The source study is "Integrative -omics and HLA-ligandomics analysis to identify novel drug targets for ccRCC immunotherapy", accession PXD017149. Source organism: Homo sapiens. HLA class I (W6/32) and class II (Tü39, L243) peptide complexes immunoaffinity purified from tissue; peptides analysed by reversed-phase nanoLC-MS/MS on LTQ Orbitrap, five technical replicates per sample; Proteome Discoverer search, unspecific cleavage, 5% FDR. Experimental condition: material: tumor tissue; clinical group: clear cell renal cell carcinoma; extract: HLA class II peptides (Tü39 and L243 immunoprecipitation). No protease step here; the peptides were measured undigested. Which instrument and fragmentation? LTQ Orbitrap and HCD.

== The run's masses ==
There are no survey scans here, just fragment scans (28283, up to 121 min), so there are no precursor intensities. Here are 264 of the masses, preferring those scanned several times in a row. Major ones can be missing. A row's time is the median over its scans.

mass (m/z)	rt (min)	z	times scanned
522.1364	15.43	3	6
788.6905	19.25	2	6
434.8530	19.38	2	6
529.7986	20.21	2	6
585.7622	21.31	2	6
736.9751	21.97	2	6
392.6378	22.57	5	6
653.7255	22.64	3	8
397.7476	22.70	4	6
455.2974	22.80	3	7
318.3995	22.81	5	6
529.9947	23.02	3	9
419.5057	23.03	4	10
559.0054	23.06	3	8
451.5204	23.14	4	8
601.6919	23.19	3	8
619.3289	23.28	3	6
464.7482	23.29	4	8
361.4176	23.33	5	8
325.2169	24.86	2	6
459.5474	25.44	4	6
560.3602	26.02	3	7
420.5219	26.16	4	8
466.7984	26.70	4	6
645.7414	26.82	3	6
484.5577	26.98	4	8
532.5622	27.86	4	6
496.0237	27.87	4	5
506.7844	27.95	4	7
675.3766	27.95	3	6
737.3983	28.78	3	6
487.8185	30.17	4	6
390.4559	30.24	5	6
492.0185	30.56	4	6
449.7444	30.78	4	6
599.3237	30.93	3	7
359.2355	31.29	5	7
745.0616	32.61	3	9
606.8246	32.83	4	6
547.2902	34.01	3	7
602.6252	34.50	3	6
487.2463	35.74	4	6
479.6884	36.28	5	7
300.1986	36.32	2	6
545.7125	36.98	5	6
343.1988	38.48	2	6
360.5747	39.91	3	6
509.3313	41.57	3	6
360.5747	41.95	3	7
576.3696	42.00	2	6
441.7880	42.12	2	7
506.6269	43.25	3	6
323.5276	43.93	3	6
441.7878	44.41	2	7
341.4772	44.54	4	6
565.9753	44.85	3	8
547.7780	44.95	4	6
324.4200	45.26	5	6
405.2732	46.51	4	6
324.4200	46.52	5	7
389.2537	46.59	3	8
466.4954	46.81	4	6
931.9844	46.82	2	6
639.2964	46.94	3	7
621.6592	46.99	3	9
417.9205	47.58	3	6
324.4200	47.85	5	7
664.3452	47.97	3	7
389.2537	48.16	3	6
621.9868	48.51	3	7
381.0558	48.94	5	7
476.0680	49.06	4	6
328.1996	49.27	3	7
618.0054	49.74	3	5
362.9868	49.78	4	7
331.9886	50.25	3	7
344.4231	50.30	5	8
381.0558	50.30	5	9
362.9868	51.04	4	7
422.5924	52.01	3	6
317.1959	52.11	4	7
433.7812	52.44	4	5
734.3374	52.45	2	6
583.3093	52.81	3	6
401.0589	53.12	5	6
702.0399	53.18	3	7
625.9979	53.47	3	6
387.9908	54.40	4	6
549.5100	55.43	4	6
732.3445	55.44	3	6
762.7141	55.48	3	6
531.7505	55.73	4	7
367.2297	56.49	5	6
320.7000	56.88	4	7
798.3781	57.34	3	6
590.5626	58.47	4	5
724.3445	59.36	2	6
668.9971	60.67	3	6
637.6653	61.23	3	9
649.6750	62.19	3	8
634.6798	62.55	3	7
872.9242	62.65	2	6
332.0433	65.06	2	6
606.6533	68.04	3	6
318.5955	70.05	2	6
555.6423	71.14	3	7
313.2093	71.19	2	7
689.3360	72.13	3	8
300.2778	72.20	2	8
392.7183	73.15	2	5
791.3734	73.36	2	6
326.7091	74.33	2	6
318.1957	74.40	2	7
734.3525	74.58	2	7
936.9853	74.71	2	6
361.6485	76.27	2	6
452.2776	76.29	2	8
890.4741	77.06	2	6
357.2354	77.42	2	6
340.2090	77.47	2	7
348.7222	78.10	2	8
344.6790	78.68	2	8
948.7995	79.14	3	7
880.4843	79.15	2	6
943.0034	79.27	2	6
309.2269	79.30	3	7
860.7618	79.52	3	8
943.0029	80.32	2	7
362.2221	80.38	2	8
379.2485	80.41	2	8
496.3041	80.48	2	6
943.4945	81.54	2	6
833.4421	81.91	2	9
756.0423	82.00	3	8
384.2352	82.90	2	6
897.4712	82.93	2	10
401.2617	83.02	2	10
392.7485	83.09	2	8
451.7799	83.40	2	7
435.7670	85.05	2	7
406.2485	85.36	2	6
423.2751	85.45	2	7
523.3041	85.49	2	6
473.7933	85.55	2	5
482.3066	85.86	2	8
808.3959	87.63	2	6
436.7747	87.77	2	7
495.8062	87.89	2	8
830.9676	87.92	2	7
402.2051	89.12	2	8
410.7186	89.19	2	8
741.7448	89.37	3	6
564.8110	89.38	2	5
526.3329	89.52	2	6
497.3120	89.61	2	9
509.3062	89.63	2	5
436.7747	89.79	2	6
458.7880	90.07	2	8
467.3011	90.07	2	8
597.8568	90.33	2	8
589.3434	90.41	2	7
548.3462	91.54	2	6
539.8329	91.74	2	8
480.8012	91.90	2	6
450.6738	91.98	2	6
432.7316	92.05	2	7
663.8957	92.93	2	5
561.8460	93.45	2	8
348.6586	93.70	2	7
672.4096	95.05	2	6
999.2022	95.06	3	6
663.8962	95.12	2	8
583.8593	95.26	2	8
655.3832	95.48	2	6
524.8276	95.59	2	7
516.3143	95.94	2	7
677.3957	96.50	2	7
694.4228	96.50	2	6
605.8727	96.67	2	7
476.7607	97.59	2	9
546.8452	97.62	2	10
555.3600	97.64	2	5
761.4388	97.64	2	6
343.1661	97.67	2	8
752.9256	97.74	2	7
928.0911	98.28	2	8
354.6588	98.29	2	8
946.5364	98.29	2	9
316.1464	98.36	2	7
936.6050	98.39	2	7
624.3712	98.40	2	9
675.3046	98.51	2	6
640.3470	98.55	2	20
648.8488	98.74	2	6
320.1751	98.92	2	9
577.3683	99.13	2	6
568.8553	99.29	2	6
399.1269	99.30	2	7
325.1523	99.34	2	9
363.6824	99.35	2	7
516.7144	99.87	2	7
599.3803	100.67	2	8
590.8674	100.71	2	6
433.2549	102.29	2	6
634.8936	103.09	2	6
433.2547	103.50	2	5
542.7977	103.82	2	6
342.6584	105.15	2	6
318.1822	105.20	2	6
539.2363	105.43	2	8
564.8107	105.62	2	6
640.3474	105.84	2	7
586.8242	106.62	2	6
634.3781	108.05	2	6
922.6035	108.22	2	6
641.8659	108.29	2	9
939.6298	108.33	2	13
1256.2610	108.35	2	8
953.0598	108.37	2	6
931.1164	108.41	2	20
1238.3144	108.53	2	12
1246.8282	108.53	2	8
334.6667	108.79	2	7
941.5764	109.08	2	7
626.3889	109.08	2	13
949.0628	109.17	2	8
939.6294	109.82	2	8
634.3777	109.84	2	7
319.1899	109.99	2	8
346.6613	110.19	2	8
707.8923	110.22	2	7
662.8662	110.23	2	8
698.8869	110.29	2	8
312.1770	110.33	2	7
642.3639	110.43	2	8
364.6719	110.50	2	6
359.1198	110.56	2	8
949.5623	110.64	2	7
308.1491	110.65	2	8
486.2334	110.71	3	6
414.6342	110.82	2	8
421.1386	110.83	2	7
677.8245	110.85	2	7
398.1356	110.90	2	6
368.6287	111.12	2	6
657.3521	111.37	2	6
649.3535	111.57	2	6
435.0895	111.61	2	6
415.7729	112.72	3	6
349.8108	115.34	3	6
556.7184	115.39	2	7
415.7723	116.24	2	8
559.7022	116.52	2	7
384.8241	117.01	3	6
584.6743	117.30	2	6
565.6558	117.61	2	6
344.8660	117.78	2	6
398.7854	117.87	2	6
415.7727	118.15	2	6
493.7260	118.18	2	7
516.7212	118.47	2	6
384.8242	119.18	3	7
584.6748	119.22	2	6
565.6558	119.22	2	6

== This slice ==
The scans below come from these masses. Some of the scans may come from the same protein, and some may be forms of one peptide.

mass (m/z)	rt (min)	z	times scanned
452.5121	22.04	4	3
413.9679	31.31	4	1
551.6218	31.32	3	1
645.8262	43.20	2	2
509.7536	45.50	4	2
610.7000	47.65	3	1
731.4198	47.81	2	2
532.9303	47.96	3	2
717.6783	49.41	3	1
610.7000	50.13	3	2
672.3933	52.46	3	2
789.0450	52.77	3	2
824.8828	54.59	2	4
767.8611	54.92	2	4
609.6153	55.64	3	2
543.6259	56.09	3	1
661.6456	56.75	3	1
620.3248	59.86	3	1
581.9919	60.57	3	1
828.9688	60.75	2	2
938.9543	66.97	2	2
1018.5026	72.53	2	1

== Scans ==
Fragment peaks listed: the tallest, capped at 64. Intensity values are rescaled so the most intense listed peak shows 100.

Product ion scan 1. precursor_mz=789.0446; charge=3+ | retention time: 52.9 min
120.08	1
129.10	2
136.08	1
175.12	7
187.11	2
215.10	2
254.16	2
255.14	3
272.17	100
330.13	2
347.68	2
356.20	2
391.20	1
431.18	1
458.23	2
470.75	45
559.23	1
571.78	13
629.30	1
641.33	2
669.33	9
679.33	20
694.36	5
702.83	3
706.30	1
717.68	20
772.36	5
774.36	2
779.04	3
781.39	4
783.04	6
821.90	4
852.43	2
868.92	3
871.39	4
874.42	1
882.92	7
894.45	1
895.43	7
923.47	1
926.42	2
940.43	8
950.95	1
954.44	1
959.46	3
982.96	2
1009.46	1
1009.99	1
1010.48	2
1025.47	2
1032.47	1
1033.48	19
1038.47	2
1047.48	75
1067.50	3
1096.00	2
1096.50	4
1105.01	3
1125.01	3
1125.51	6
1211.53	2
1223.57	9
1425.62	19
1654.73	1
Call: VDDTQFVRFDSDAASPRGEPR [high]
Source protein: HLA class I histocompatibility antigen, C alpha chain (HLA-C, P10321)
Ion assignments: 120.08 immonium F, 175.12 y1, 187.11 a2, 215.10 b2, 254.16 y2-H2O, 255.14 y2-NH3, 272.17 y2, 330.13 b3, 347.68 y6-NH3++, 356.20 y6++, 391.20 y7-NH3++, 431.18 b4, 458.23 y4, 470.75 y9++, 559.23 b5, 571.78 y11++, 629.30 y12++, 679.33 y18+++, 694.36 y6-NH3, 702.83 y13++, 706.30 b6, 717.68 y19+++, 772.36 y14-NH3++, 781.39 y7-NH3, 783.04 parent-H2O+++, 821.90 y15-NH3++, 852.43 y8-NH3, 895.43 y16-NH3++, 923.47 y9-NH3, 954.44 b17++, 959.46 y17-NH3++, 982.96 b18++, 1009.99 y18-NH3++, 1038.47 b19-H2O++, 1047.48 b19++, 1067.50 y19-NH3++, 1096.00 b20++, 1096.50 b20++ isotope, 1125.01 y20-NH3++, 1125.51 y20-NH3++ isotope, 1223.57 b10, 1425.62 b12, 1654.73 b15

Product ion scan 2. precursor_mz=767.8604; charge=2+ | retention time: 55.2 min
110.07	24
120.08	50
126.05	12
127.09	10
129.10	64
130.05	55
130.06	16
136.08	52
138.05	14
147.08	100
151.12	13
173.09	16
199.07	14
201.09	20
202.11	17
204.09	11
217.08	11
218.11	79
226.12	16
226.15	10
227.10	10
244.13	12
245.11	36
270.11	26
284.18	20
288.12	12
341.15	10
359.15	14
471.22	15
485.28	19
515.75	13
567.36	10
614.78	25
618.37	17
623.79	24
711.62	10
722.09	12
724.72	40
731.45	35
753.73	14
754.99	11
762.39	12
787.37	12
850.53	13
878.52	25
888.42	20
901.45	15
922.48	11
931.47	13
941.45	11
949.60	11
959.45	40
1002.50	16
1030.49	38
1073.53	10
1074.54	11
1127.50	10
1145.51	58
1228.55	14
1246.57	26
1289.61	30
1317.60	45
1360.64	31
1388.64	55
Call: EDLRSWTAADTAAQ [high]
Source protein: HLA class I histocompatibility antigen, C alpha chain (HLA-C, P10321) (or a close relative)
Ion assignments: 130.05 y1-NH3, 147.08 y1, 173.09 internal TA, 201.09 y2-NH3, 217.08 a2, 218.11 y2, 226.12 internal TAA-H2O, 244.13 internal TAA, 270.11 internal ADT-H2O, 288.12 internal ADT, 359.15 internal TAAD, 471.22 b8-H2O++, 515.75 b9++, 614.78 b11-H2O++, 623.79 b11++, 787.37 b6, 888.42 b7, 941.45 b8-H2O, 959.45 b8, 1002.50 a9, 1030.49 b9, 1127.50 b10-H2O, 1145.51 b10, 1228.55 b11-H2O, 1246.57 b11, 1289.61 a12, 1317.60 b12, 1360.64 a13, 1388.64 b13

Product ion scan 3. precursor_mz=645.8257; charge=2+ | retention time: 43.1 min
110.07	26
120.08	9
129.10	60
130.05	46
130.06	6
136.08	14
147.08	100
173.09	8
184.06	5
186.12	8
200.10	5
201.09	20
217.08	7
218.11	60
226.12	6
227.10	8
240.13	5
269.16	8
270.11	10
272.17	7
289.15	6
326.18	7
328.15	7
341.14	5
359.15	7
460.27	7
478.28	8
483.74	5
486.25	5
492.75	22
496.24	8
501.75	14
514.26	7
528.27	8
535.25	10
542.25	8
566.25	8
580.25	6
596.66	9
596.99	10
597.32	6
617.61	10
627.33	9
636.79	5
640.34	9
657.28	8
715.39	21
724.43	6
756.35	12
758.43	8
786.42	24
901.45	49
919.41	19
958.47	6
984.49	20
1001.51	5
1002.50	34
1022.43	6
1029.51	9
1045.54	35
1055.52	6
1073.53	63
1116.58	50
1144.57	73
Compared with scan 2, this peptide measures about 244.07 Da lighter. Recurring here: that scan's y1 and y2. Shifted by that mass, divided by the ion's charge: that scan's b8 to 715.39 (b6 here), b9 to 786.42 (b7 here), b10 to 901.45 (b8 here), b11 to 1002.50 (b9 here), b11++ to 501.75 (b9++ here).
Call: LRSWTAADTAAQ [high]
Source protein: HLA class I histocompatibility antigen, C alpha chain (HLA-C, P10321) (or a close relative)
Ion assignments: 130.05 y1-NH3, 147.08 y1, 173.09 internal TA, 200.10 y2-H2O, 201.09 y2-NH3, 217.08 internal DT, 218.11 y2, 289.15 y3, 359.15 internal TAAD, 492.75 b9-H2O++, 501.75 b9++, 528.27 b10-H2O++, 627.33 b5-NH3, 715.39 b6, 758.43 a7, 786.42 b7, 901.45 b8, 984.49 b9-H2O, 1002.50 b9, 1045.54 a10, 1055.52 b10-H2O, 1073.53 b10, 1116.58 a11, 1144.57 b11

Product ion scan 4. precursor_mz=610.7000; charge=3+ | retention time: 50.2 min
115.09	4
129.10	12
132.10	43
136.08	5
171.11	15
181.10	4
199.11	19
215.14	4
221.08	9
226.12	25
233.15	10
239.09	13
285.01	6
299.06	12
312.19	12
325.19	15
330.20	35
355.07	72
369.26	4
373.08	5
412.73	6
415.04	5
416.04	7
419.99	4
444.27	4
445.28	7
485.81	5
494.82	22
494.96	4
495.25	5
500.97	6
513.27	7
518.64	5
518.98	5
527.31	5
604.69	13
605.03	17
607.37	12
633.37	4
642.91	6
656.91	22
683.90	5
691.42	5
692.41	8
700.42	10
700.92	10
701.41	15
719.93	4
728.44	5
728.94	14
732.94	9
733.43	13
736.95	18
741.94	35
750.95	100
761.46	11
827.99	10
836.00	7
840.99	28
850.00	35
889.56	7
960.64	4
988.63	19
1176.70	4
Call: LVRYTKKVPQVSTPTL [high]
Source protein: Albumin (ALB, P02768)
Ion assignments: 132.10 y1, 136.08 immonium Y, 171.11 internal TP-CO, 181.10 internal TP-H2O, 199.11 internal TP, 215.14 y2-H2O, 226.12 internal PQ, 233.15 y2, 312.19 y3-H2O, 325.19 internal VPQ, 330.20 y3, 369.26 b3, 445.28 b7++, 485.81 b8-H2O++, 494.82 b8++, 513.27 internal PQVST, 604.69 parent-H2O+++, 605.03 parent-H2O+++ isotope, 607.37 b10++, 633.37 b5, 656.91 b11++, 691.42 b12-H2O++, 700.42 b12++, 700.92 b12++ isotope, 741.94 b13-H2O++, 750.95 b13++, 761.46 b6, 840.99 b15-H2O++, 850.00 b15++, 889.56 b7, 960.64 a8, 988.63 b8

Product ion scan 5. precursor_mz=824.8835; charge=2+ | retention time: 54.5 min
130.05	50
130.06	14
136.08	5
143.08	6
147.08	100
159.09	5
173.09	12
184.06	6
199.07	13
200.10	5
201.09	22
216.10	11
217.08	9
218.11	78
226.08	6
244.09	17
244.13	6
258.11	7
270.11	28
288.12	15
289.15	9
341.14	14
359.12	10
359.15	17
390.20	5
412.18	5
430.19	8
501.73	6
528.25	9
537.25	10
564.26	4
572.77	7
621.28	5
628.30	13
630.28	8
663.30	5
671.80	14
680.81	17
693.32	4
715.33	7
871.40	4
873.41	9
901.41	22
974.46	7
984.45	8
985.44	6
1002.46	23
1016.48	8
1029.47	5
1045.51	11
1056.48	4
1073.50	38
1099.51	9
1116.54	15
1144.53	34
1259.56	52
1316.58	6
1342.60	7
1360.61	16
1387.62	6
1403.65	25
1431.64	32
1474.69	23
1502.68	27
Compared with scan 2, this peptide measures about 114.05 Da heavier. Shared peaks include scan 2's y1 and y2. Shifted by that mass, divided by the ion's charge: scan 2's b6 to 901.41 (b7 here), b7 to 1002.46 (b8 here), b8 to 1073.50 (b9 here), b9 to 1144.53 (b10 here), b9++ to 572.77 (b10++ here).
Call: NEDLRSWTAADTAAQ [high]
Source protein: HLA class I histocompatibility antigen, C alpha chain (HLA-C, P10321) (or a close relative)
Ion assignments: 130.05 y1-NH3, 143.08 internal AA, 147.08 y1, 159.09 immonium W, 173.09 internal TA, 199.07 internal DT-H2O, 200.10 y2-H2O, 201.09 y2-NH3, 216.10 a2, 217.08 internal DT, 218.11 y2, 226.08 b2-H2O, 244.09 b2, 244.13 internal TAA, 258.11 internal AAD, 270.11 internal ADT-H2O, 288.12 internal ADT, 289.15 y3, 359.12 b3, 359.15 internal TAAD, 390.20 y4, 501.73 b8++, 528.25 b9-H2O++, 537.25 b9++, 564.26 b10-NH3++, 572.77 b10++, 621.28 b11-H2O++, 628.30 b5, 630.28 b11++, 671.80 b12-H2O++, 680.81 b12++, 715.33 b6, 873.41 a7, 901.41 b7, 974.46 a8, 984.45 b8-H2O, 985.44 b8-NH3, 1002.46 b8, 1045.51 a9, 1056.48 b9-NH3, 1073.50 b9, 1116.54 a10, 1144.53 b10, 1259.56 b11, 1342.60 b12-H2O, 1360.61 b12, 1403.65 a13, 1431.64 b13, 1474.69 a14, 1502.68 b14

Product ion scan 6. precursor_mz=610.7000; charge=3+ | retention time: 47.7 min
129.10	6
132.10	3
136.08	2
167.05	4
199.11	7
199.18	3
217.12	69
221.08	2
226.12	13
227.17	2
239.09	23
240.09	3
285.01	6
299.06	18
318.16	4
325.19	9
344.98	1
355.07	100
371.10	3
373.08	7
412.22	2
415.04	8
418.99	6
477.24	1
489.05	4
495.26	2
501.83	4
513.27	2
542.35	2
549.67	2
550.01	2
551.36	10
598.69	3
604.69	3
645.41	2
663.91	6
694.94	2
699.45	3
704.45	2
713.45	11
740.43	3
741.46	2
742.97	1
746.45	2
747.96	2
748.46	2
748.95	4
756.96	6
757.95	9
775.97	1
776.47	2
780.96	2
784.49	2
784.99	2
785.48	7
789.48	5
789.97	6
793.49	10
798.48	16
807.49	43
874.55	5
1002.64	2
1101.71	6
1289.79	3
Call: LLVRYTKKVPQVSTPT [high]
Source protein: Albumin (ALB, P02768)
Ion assignments: 136.08 immonium Y, 199.11 y2-H2O, 199.18 a2, 217.12 y2, 226.12 internal PQ, 227.17 b2, 318.16 y3, 325.19 internal VPQ, 412.22 internal PQVS, 501.83 b8++, 513.27 internal PQVST, 542.35 b9-H2O++, 551.36 b9++, 604.69 parent-H2O+++, 645.41 b5, 663.91 b11++, 704.45 b12-H2O++, 713.45 b12++, 746.45 b6, 747.96 b13-H2O++, 748.46 b13-H2O++ isotope, 756.96 b13++, 798.48 b14-H2O++, 807.49 b14++, 874.55 b7, 1002.64 b8, 1101.71 b9

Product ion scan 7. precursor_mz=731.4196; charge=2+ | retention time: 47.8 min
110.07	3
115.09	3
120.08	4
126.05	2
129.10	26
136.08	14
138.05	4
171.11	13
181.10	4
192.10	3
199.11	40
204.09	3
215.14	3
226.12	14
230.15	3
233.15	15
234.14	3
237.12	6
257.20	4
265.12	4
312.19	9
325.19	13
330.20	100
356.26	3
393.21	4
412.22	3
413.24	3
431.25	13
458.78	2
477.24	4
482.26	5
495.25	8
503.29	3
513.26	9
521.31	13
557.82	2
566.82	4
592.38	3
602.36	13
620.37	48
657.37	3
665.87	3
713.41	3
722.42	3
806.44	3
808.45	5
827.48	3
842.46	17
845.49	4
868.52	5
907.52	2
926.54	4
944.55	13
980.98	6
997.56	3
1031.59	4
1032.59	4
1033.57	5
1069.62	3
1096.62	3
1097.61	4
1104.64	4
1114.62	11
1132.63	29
Against scan 4, this peptide measures about 368.25 Da lighter. Shared peaks include that scan's y2 and y3. Moved by the same mass, divided by the ion's charge: that scan's b5 to 265.12 (b2 here), b6 to 393.21 (b3 here), b7 to 521.31 (b4 here), b8 to 620.37 (b5 here), b13++ to 566.82 (b10++ here).
Call: YTKKVPQVSTPTL [high]
Source protein: Albumin (ALB, P02768)
Ion assignments: 136.08 immonium Y, 171.11 internal TP-CO, 181.10 internal TP-H2O, 199.11 internal TP, 215.14 y2-H2O, 226.12 internal PQ, 230.15 internal TK, 233.15 y2, 237.12 a2, 257.20 internal KK, 265.12 b2, 312.19 y3-H2O, 325.19 internal VPQ, 330.20 y3, 356.26 internal KKV, 393.21 b3, 412.22 internal PQVS, 413.24 y4-H2O, 431.25 y4, 503.29 b4-H2O, 513.26 internal PQVST, 521.31 b4, 557.82 b10-H2O++, 566.82 b10++, 592.38 a5, 602.36 b5-H2O, 620.37 b5, 665.87 b12++, 722.42 parent-H2O++, 827.48 b7-H2O, 842.46 y8, 845.49 b7, 926.54 b8-H2O, 944.55 b8, 1031.59 b9, 1032.59 b9 isotope, 1069.62 y10, 1104.64 a10, 1114.62 b10-H2O, 1132.63 b10

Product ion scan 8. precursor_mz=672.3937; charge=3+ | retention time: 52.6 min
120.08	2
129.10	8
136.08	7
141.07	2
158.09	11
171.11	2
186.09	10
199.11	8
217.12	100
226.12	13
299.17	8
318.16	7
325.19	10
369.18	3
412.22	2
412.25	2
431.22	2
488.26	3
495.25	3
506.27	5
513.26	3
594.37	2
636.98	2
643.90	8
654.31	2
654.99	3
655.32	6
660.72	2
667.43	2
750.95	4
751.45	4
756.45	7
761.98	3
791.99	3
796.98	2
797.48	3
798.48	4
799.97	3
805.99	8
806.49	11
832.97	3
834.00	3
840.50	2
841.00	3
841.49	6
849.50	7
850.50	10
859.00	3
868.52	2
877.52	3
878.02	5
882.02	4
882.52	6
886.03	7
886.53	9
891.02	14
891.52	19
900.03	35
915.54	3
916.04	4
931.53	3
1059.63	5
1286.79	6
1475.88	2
Against scan 6, this peptide measures about 185.08 Da heavier. Shared peaks include scan 6's y2 and y3. Moved by the same mass, divided by the ion's charge: that scan's b2 to 412.25 (b4 here), b6 to 931.53 (b8 here), b7 to 1059.63 (b9 here), b8++ to 594.37 (b10++ here), b9 to 1286.79 (b11 here).
Call: NALLVRYTKKVPQVSTPT [high]
Source protein: Albumin (ALB, P02768)
Ion assignments: 136.08 immonium Y, 158.09 a2, 186.09 b2, 199.11 y2-H2O, 217.12 y2, 226.12 internal PQ, 299.17 b3, 318.16 y3, 325.19 internal VPQ, 412.22 internal PQVS, 412.25 b4, 513.26 internal PQVST, 594.37 b10++, 643.90 b11++, 667.43 b6, 756.45 b13++, 796.98 b14-H2O++, 797.48 b14-H2O++ isotope, 805.99 b14++, 806.49 b14++ isotope, 840.50 b15-H2O++, 841.00 b15-NH3++, 849.50 b15++, 859.00 y15++, 891.02 b16-H2O++, 891.52 b16-NH3++, 900.03 b16++, 915.54 y16++, 916.04 y16++ isotope, 931.53 b8, 1059.63 b9, 1286.79 b11

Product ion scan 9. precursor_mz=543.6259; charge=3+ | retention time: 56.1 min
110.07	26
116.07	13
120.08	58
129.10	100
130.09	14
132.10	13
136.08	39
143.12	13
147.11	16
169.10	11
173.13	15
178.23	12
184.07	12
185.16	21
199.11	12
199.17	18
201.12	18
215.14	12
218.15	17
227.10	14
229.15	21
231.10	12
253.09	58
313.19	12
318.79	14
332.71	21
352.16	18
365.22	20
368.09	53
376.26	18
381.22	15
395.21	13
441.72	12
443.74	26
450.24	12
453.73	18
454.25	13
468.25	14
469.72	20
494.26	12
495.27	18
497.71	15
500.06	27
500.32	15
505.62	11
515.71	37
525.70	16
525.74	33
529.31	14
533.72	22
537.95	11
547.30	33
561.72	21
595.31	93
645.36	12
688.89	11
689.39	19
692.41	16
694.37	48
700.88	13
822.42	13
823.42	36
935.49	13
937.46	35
Call: DHVKLVNEVTEFAK [high]
Source protein: Albumin (ALB, P02768)
Ion assignments: 110.07 immonium H, 120.08 immonium F, 129.10 y1-H2O, 130.09 y1-NH3, 147.11 y1, 201.12 y2-NH3, 218.15 y2, 253.09 b2, 352.16 b3, 365.22 y3, 395.21 b7-NH3++, 468.25 b8++, 494.26 y4, 595.31 y5, 688.89 y12++, 689.39 y12++ isotope, 692.41 b6, 694.37 y6, 823.42 y7, 935.49 b8, 937.46 y8

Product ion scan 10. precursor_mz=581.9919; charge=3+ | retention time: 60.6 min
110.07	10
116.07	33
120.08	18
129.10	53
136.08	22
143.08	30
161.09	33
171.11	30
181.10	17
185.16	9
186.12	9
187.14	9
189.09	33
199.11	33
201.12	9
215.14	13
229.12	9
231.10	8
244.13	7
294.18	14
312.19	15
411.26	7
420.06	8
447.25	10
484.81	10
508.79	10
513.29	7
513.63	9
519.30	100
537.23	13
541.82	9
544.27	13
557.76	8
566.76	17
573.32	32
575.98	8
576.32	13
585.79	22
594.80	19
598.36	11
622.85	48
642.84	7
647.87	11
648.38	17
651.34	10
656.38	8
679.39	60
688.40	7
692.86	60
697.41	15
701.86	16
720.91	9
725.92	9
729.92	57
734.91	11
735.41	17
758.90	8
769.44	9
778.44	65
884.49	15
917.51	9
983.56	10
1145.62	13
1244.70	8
Call: STPTLVEVSRNLGKVGS [high]
Source protein: Albumin (ALB, P02768)
Ion assignments: 161.09 a2, 189.09 b2, 244.13 y3-H2O, 294.18 internal PTL-H2O, 312.19 internal PTL, 411.26 internal PTLV, 447.25 y5, 508.79 y10++, 519.30 y15+++, 573.32 y11++, 575.98 parent-H2O+++, 576.32 parent-NH3+++, 622.85 y12++, 679.39 y13++, 720.91 y14-H2O++, 729.92 y14++, 769.44 y15-H2O++, 778.44 y15++, 917.51 y9, 1145.62 y11, 1244.70 y12

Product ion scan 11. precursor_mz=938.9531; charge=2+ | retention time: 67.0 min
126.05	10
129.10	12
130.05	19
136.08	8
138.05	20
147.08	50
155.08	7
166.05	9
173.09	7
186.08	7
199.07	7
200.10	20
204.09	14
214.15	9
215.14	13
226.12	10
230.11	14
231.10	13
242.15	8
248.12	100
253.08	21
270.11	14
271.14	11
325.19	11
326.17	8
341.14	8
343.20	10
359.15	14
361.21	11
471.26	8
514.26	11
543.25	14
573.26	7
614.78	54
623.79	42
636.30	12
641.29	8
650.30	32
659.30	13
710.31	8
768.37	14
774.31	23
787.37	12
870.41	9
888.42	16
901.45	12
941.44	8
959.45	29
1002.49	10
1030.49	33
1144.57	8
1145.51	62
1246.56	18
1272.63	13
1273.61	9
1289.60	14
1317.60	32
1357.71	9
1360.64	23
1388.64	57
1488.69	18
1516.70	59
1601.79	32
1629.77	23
Relative to scan 2, this peptide measures about 342.19 Da heavier. The peaks in common include that scan's b8, b9, b10, b11, b11++, b12, b13 and y1.
Call: EDLRSWTAADTAAQITQ [high]
Source protein: HLA class I histocompatibility antigen, C alpha chain (HLA-C, P10321) (or a close relative)
Ion assignments: 130.05 y1-NH3, 147.08 y1, 155.08 internal TA-H2O, 173.09 internal TA, 200.10 internal AQ, 214.15 internal QI-CO, 215.14 internal IT, 230.11 y2-H2O, 231.10 y2-NH3, 242.15 internal QI, 248.12 y2, 271.14 internal AAQ, 343.20 y3-H2O, 359.15 internal TAAD, 361.21 y3, 471.26 y4-H2O, 514.26 b4, 573.26 b10++, 614.78 b11-H2O++, 623.79 b11++, 650.30 b12-H2O++, 659.30 b12++, 787.37 b6, 870.41 b7-H2O, 888.42 b7, 941.44 b8-H2O, 959.45 b8, 1002.49 a9, 1030.49 b9, 1145.51 b10, 1246.56 b11, 1289.60 a12, 1317.60 b12, 1360.64 a13, 1388.64 b13, 1488.69 a14, 1516.70 b14, 1601.79 a15, 1629.77 b15

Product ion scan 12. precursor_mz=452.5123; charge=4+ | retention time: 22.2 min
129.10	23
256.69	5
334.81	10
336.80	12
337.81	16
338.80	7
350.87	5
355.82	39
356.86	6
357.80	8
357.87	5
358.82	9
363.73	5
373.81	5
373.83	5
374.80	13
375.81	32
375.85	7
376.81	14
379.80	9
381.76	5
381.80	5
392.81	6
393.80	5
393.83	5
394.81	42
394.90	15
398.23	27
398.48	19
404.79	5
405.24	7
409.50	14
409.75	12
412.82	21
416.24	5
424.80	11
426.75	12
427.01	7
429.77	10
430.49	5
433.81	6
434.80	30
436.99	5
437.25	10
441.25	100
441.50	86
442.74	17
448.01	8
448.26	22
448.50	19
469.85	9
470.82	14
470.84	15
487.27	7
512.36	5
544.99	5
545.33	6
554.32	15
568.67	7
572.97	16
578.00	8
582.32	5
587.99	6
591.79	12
Call: RVKKIHENEKRLEAG [fairly high]
Source protein: SPARC (SPARC, P09486)
Ion assignments: 256.69 b4++, 381.76 b6++, 448.01 parent-H2O++++, 448.26 parent-NH3++++, 448.50 parent-NH3++++ isotope, 512.36 b4, 554.32 b13+++, 578.00 b14+++, 591.79 y10++

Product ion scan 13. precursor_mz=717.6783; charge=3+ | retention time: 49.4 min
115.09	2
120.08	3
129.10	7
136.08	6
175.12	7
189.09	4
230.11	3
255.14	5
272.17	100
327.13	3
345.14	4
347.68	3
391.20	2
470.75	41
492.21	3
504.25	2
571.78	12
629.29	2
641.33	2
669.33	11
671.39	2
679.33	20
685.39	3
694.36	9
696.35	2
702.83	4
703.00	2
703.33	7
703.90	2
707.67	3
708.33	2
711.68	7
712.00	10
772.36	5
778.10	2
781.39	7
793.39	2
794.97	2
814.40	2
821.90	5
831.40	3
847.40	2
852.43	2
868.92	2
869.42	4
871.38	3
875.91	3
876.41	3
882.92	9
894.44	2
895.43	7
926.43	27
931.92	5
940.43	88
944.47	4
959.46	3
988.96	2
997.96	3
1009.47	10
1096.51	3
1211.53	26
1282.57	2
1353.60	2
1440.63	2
Against scan 1, this peptide measures about 214.10 Da lighter. Recurring here: that scan's y1, y2, y9++, y11++, y12++, y13++ and y18+++. Shifted by that mass: that scan's b5 to 345.14 (b3 here), b6 to 492.21 (b4 here), b10 to 1009.47 (b8 here), b12 to 1211.53 (b10 here), b15 to 1440.63 (b13 here).
Call: DTQFVRFDSDAASPRGEPR [high]
Source protein: HLA class I histocompatibility antigen, C alpha chain (HLA-C, P10321)
Ion assignments: 120.08 immonium F, 175.12 y1, 189.09 a2, 230.11 internal TQ, 255.14 y2-NH3, 272.17 y2, 327.13 b3-H2O, 345.14 b3, 347.68 y6-NH3++, 391.20 y7-NH3++, 470.75 y9++, 492.21 b4, 571.78 y11++, 629.29 y12++, 679.33 y18+++, 694.36 y6-NH3, 702.83 y13++, 703.33 y13++ isotope, 711.68 parent-H2O+++, 712.00 parent-NH3+++, 772.36 y14-NH3++, 781.39 y7-NH3, 821.90 y15-NH3++, 852.43 y8-NH3, 875.91 b16++, 876.41 b16++ isotope, 894.44 b7, 895.43 y16-NH3++, 931.92 b17-NH3++, 940.43 b17++, 959.46 y17-NH3++, 988.96 b18++, 1009.47 b8, 1096.51 b9, 1211.53 b10, 1282.57 b11, 1353.60 b12, 1440.63 b13

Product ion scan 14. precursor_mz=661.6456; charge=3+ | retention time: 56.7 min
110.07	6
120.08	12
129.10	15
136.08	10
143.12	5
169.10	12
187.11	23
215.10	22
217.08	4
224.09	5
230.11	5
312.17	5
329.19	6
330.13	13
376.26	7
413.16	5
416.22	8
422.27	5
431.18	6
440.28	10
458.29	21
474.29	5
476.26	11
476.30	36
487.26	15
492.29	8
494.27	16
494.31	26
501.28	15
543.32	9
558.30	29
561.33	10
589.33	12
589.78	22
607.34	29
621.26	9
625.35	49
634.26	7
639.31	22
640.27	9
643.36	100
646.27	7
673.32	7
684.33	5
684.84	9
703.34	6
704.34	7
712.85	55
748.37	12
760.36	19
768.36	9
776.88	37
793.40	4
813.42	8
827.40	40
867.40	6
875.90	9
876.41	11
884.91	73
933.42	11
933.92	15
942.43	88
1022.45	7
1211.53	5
Compared with scan 1, the neutral mass is about 382.20 Da lighter. Shared peaks include that scan's b2, b3 and b4.
Call: VDDTQFVRFDSDAASPRG [high]
Source protein: HLA class I histocompatibility antigen, C alpha chain (HLA-C, P10321)
Ion assignments: 120.08 immonium F, 187.11 a2, 215.10 b2, 217.08 internal DT, 230.11 internal TQ, 312.17 y3-NH3, 329.19 y3, 330.13 b3, 413.16 b4-H2O, 416.22 y4, 431.18 b4, 487.26 y5, 558.30 y6, 589.78 y11++, 639.31 y12++, 673.32 y7, 704.34 y13-NH3++, 712.85 y13++, 760.36 y8, 768.36 y14-NH3++, 776.88 y14++, 827.40 y15++, 875.90 y16-H2O++, 876.41 y16-H2O++ isotope, 884.91 y16++, 933.42 y17-H2O++, 933.92 y17-NH3++, 942.43 y17++, 1022.45 y10

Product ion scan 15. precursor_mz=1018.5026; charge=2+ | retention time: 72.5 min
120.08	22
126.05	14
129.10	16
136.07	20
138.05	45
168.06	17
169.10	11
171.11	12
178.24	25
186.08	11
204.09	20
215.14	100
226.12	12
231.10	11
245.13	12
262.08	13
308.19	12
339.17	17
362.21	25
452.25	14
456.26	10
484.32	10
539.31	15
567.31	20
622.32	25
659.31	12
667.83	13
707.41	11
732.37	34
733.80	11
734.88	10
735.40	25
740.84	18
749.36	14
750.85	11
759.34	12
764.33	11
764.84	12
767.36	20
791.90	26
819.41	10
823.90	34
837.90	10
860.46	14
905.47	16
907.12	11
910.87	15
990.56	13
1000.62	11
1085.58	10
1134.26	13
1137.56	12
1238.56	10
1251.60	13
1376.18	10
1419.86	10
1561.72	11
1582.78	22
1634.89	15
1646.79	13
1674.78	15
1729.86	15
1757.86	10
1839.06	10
Call: LARDFEKNYNM(ox)YIFPV [high]
Source protein: SPARC (SPARC, P09486)
Ion assignments: 120.08 immonium F, 136.07 immonium Y, 215.14 y2, 362.21 y3, 456.26 b4, 732.37 b6, 837.90 b13++, 860.46 b7, 1137.56 b9, 1251.60 b10, 1561.72 b12, 1646.79 a13, 1674.78 b13, 1757.86 b14-CH4SO

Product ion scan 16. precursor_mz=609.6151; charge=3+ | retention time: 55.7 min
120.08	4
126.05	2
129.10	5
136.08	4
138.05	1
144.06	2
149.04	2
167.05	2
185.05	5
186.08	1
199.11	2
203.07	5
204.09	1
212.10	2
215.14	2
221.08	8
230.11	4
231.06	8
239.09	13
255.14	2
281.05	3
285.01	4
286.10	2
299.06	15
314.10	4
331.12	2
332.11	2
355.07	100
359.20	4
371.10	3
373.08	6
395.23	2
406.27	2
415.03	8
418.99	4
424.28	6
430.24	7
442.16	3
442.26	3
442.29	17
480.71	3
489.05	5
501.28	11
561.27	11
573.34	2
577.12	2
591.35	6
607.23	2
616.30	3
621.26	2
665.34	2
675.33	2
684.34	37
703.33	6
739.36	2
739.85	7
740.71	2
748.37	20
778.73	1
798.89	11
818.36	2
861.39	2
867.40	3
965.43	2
Call: DDTQFVRFDSDAASPR [high]
Source protein: HLA class I histocompatibility antigen, C alpha chain (HLA-C, P10321) (or a close relative)
Ion assignments: 120.08 immonium F, 203.07 a2, 212.10 internal AAS-H2O, 230.11 internal AAS, 231.06 b2, 255.14 y2-NH3, 314.10 b3-H2O, 332.11 b3, 359.20 y3, 430.24 y4, 442.16 b4-H2O, 501.28 y5, 561.27 y10++, 607.23 b5, 616.30 y6, 675.33 y12-H2O++, 684.34 y12++, 703.33 y7, 739.36 y13-H2O++, 739.85 y13-NH3++, 748.37 y13++, 798.89 y14++, 818.36 y8, 965.43 y9

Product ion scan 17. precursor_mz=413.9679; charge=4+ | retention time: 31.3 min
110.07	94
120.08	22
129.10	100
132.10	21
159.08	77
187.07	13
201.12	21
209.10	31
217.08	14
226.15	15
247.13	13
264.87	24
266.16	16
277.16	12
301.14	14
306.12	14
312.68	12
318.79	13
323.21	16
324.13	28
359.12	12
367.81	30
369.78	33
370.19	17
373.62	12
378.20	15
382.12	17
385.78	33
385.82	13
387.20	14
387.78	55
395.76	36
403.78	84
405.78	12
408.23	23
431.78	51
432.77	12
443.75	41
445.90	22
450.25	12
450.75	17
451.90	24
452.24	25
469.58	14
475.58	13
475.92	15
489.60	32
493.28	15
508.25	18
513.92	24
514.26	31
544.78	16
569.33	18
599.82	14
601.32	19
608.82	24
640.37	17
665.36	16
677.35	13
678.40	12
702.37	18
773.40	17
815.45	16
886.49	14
Call: DAHKSEVAHRFKDL [high]
Source protein: Albumin (ALB, P02768)
Ion assignments: 110.07 immonium H, 120.08 immonium F, 132.10 y1, 159.08 a2, 187.07 b2, 247.13 y2, 306.12 b3-H2O, 324.13 b3, 408.23 y6++, 443.75 y7++, 469.58 b12+++, 489.60 y12+++, 493.28 y8++, 569.33 internal HRFK, 601.32 y10++, 665.36 y11++, 678.40 y5, 815.45 y6, 886.49 y7

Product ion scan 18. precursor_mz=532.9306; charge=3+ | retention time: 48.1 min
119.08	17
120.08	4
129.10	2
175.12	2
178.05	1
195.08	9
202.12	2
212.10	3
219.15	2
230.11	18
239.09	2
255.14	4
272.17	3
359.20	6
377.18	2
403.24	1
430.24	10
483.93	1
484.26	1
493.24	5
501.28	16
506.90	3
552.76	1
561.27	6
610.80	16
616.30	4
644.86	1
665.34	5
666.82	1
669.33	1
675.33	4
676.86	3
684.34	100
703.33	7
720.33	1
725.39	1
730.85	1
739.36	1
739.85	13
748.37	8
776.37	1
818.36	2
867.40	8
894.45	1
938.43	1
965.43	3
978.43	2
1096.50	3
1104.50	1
Against scan 16, the neutral mass is about 230.05 Da lighter. Shared peaks include that scan's y5, y6, y7, y8, y9, y10++, y12++ and y13++. Moved by the same mass: scan 16's b5 to 377.18 (b3 here).
Call: TQFVRFDSDAASPR [high]
Source protein: HLA class I histocompatibility antigen, C alpha chain (HLA-C, P10321) (or a close relative)
Ion assignments: 120.08 immonium F, 175.12 y1, 202.12 a2, 212.10 b2-H2O, 230.11 b2, 255.14 y2-NH3, 272.17 y2, 359.20 y3, 377.18 b3, 403.24 internal FVR, 430.24 y4, 501.28 y5, 552.76 y10-NH3++, 561.27 y10++, 610.80 y11++, 616.30 y6, 675.33 y12-H2O++, 684.34 y12++, 703.33 y7, 739.36 y13-H2O++, 739.85 y13-NH3++, 748.37 y13++, 818.36 y8, 894.45 b7, 965.43 y9, 1096.50 b9, 1104.50 y10-NH3

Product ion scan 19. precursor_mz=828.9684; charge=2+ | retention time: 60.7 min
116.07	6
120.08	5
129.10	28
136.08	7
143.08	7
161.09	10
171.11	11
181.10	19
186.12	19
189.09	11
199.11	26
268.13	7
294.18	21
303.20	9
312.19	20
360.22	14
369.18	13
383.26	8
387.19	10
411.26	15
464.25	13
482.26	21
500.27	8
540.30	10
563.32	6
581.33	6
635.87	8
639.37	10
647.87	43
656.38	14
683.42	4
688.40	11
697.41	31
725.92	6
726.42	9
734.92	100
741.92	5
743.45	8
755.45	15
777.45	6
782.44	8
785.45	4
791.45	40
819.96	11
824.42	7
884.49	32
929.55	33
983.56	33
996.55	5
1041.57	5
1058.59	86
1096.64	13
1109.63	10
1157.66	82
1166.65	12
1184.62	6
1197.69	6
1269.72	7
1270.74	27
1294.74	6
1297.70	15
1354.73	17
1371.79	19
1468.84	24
Compared with scan 10, this peptide measures about 87.03 Da lighter. Recurring here: scan 10's b2. Moved by the same mass, divided by the ion's charge: that scan's y5 to 360.22 (y4 here), y11 to 1058.59 (y10 here), y12 to 1157.66 (y11 here), y13++ to 635.87 (y12++ here), y15++ to 734.92 (y14++ here).
Call: STPTLVEVSRNLGKVG [high]
Source protein: Albumin (ALB, P02768)
Ion assignments: 161.09 a2, 171.11 internal LG, 181.10 internal TP-H2O, 186.12 internal GK, 189.09 b2, 199.11 internal TP, 268.13 b3-H2O, 294.18 internal PTL-H2O, 303.20 y3, 312.19 internal PTL, 360.22 y4, 369.18 b4-H2O, 387.19 b4, 411.26 internal PTLV, 482.26 b5-H2O, 500.27 b5, 540.30 internal PTLVE, 581.33 b6-H2O, 635.87 y12++, 639.37 internal PTLVEV, 725.92 y14-H2O++, 726.42 y7-NH3, 734.92 y14++, 741.92 b14++, 743.45 y7, 782.44 b15-H2O++, 785.45 y15++, 791.45 b15++, 819.96 parent-H2O++, 929.55 y9, 1041.57 y10-NH3, 1058.59 y10, 1157.66 y11, 1184.62 b11, 1269.72 a12, 1270.74 y12, 1297.70 b12, 1354.73 b13, 1371.79 y13, 1468.84 y14

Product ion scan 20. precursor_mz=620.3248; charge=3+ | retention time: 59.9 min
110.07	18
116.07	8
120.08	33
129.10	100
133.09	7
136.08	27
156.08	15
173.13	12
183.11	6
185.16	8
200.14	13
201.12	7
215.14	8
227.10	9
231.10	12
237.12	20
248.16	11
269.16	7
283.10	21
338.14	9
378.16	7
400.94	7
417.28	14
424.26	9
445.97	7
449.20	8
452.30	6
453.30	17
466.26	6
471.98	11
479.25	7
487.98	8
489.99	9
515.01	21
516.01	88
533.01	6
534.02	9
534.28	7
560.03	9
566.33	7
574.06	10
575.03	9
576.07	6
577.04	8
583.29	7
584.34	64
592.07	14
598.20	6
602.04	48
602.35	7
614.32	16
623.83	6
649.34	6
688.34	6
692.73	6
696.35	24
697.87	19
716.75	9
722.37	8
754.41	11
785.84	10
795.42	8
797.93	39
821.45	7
Call: EDHVKLVNEVTEFAKT [fairly high]
Source protein: Albumin (ALB, P02768)
Ion assignments: 110.07 immonium H, 116.07 y2-NH3++, 120.08 immonium F, 248.16 y2, 466.26 y4, 623.83 b11-H2O++, 688.34 b12-H2O++, 696.35 y6, 795.42 y7, 821.45 b7

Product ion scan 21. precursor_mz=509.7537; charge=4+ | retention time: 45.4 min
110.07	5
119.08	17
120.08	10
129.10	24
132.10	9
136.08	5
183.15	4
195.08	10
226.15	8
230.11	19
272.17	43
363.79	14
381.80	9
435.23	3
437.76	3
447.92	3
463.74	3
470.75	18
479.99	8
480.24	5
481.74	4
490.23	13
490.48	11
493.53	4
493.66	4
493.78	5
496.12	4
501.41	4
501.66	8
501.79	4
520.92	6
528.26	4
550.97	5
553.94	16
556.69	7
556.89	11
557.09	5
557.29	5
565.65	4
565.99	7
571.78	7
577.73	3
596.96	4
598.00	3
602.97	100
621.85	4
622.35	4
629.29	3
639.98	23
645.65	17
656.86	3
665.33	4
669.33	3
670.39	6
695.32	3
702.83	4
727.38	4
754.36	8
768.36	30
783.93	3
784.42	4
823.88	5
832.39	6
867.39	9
Compared with scan 13, this peptide measures about 115.03 Da lighter. The peaks in common include scan 13's y2, y9++, y11++, y12++ and y13++. Moved by the same mass: that scan's b3 to 230.11 (b2 here).
Call: TQFVRFDSDAASPRGEPR [high]
Source protein: HLA class I histocompatibility antigen, C alpha chain (HLA-C, P10321)
Ion assignments: 120.08 immonium F, 230.11 b2, 272.17 y2, 435.23 y8++, 470.75 y9++, 520.92 y14+++, 528.26 y10++, 553.94 y15+++, 571.78 y11++, 602.97 y16+++, 629.29 y12++, 645.65 y17+++, 702.83 y13++

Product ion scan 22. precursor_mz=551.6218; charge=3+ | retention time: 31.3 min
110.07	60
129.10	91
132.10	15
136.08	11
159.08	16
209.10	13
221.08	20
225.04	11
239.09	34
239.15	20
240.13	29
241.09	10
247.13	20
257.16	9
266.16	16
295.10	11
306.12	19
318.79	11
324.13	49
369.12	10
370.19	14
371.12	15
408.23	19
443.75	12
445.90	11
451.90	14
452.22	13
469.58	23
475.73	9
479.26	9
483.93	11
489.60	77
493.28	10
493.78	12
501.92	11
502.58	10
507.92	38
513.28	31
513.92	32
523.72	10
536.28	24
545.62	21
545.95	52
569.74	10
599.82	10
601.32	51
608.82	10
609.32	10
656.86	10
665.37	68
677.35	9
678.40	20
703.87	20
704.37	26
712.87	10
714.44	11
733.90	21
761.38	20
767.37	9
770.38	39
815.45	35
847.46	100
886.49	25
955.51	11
The same neutral mass as scan 17, in a different charge state and at about the same time. Shared peaks include that scan's y6, y6++, y7, y7++, y8++, y10++, y11++ and y12+++.
Call: DAHKSEVAHRFKDL [high]
Source protein: Albumin (ALB, P02768)
Ion assignments: 110.07 immonium H, 132.10 y1, 159.08 a2, 247.13 y2, 306.12 b3-H2O, 324.13 b3, 408.23 y6++, 443.75 y7++, 452.22 b4, 489.60 y12+++, 493.28 y8++, 493.78 y8++ isotope, 513.28 y13+++, 545.62 parent-H2O+++, 545.95 parent-NH3+++, 601.32 y10++, 656.86 y11-NH3++, 665.37 y11++, 678.40 y5, 703.87 b12++, 704.37 b12++ isotope, 733.90 y12++, 761.38 b13++, 767.37 b7, 815.45 y6, 886.49 y7

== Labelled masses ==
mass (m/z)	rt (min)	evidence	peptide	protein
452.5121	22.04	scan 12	RVKKIHENEKRLEAG	SPARC
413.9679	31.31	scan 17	DAHKSEVAHRFKDL	ALB
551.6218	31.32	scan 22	DAHKSEVAHRFKDL	ALB
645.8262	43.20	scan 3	LRSWTAADTAAQ	HLA-C (or a close relative)
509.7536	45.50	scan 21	TQFVRFDSDAASPRGEPR	HLA-C
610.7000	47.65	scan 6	LLVRYTKKVPQVSTPT	ALB
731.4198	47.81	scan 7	YTKKVPQVSTPTL	ALB
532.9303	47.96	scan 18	TQFVRFDSDAASPR	HLA-C (or a close relative)
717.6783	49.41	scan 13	DTQFVRFDSDAASPRGEPR	HLA-C
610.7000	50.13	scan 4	LVRYTKKVPQVSTPTL	ALB
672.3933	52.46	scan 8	NALLVRYTKKVPQVSTPT	ALB
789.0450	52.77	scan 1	VDDTQFVRFDSDAASPRGEPR	HLA-C
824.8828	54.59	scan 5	NEDLRSWTAADTAAQ	HLA-C (or a close relative)
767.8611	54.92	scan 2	EDLRSWTAADTAAQ	HLA-C (or a close relative)
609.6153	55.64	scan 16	DDTQFVRFDSDAASPR	HLA-C (or a close relative)
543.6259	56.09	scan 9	DHVKLVNEVTEFAK	ALB
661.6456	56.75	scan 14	VDDTQFVRFDSDAASPRG	HLA-C
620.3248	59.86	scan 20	EDHVKLVNEVTEFAKT	ALB
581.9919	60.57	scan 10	STPTLVEVSRNLGKVGS	ALB
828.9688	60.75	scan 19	STPTLVEVSRNLGKVG	ALB
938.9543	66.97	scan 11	EDLRSWTAADTAAQITQ	HLA-C (or a close relative)
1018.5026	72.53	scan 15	LARDFEKNYNM(ox)YIFPV	SPARC

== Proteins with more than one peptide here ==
- Scans 1, 2, 3, 5, 11, 13, 14, 16, 18 and 21: 10 peptides of HLA class I histocompatibility antigen, C alpha chain (HLA-C, P10321). These scans cover residues 52-72 and 151-168 of its 366 residues. 6 of the peptides could also come from a close relative.
- Scans 4, 6, 7, 8, 9, 10, 17, 19, 20 and 22: 9 peptides of Albumin (ALB, P02768). These scans cover residues 25-38, 61-76 and 429-459 of its 609 residues.
- Scans 12 and 15: 2 peptides of SPARC (SPARC, P09486). These scans cover residues 195-209 and 216-231 of its 303 residues.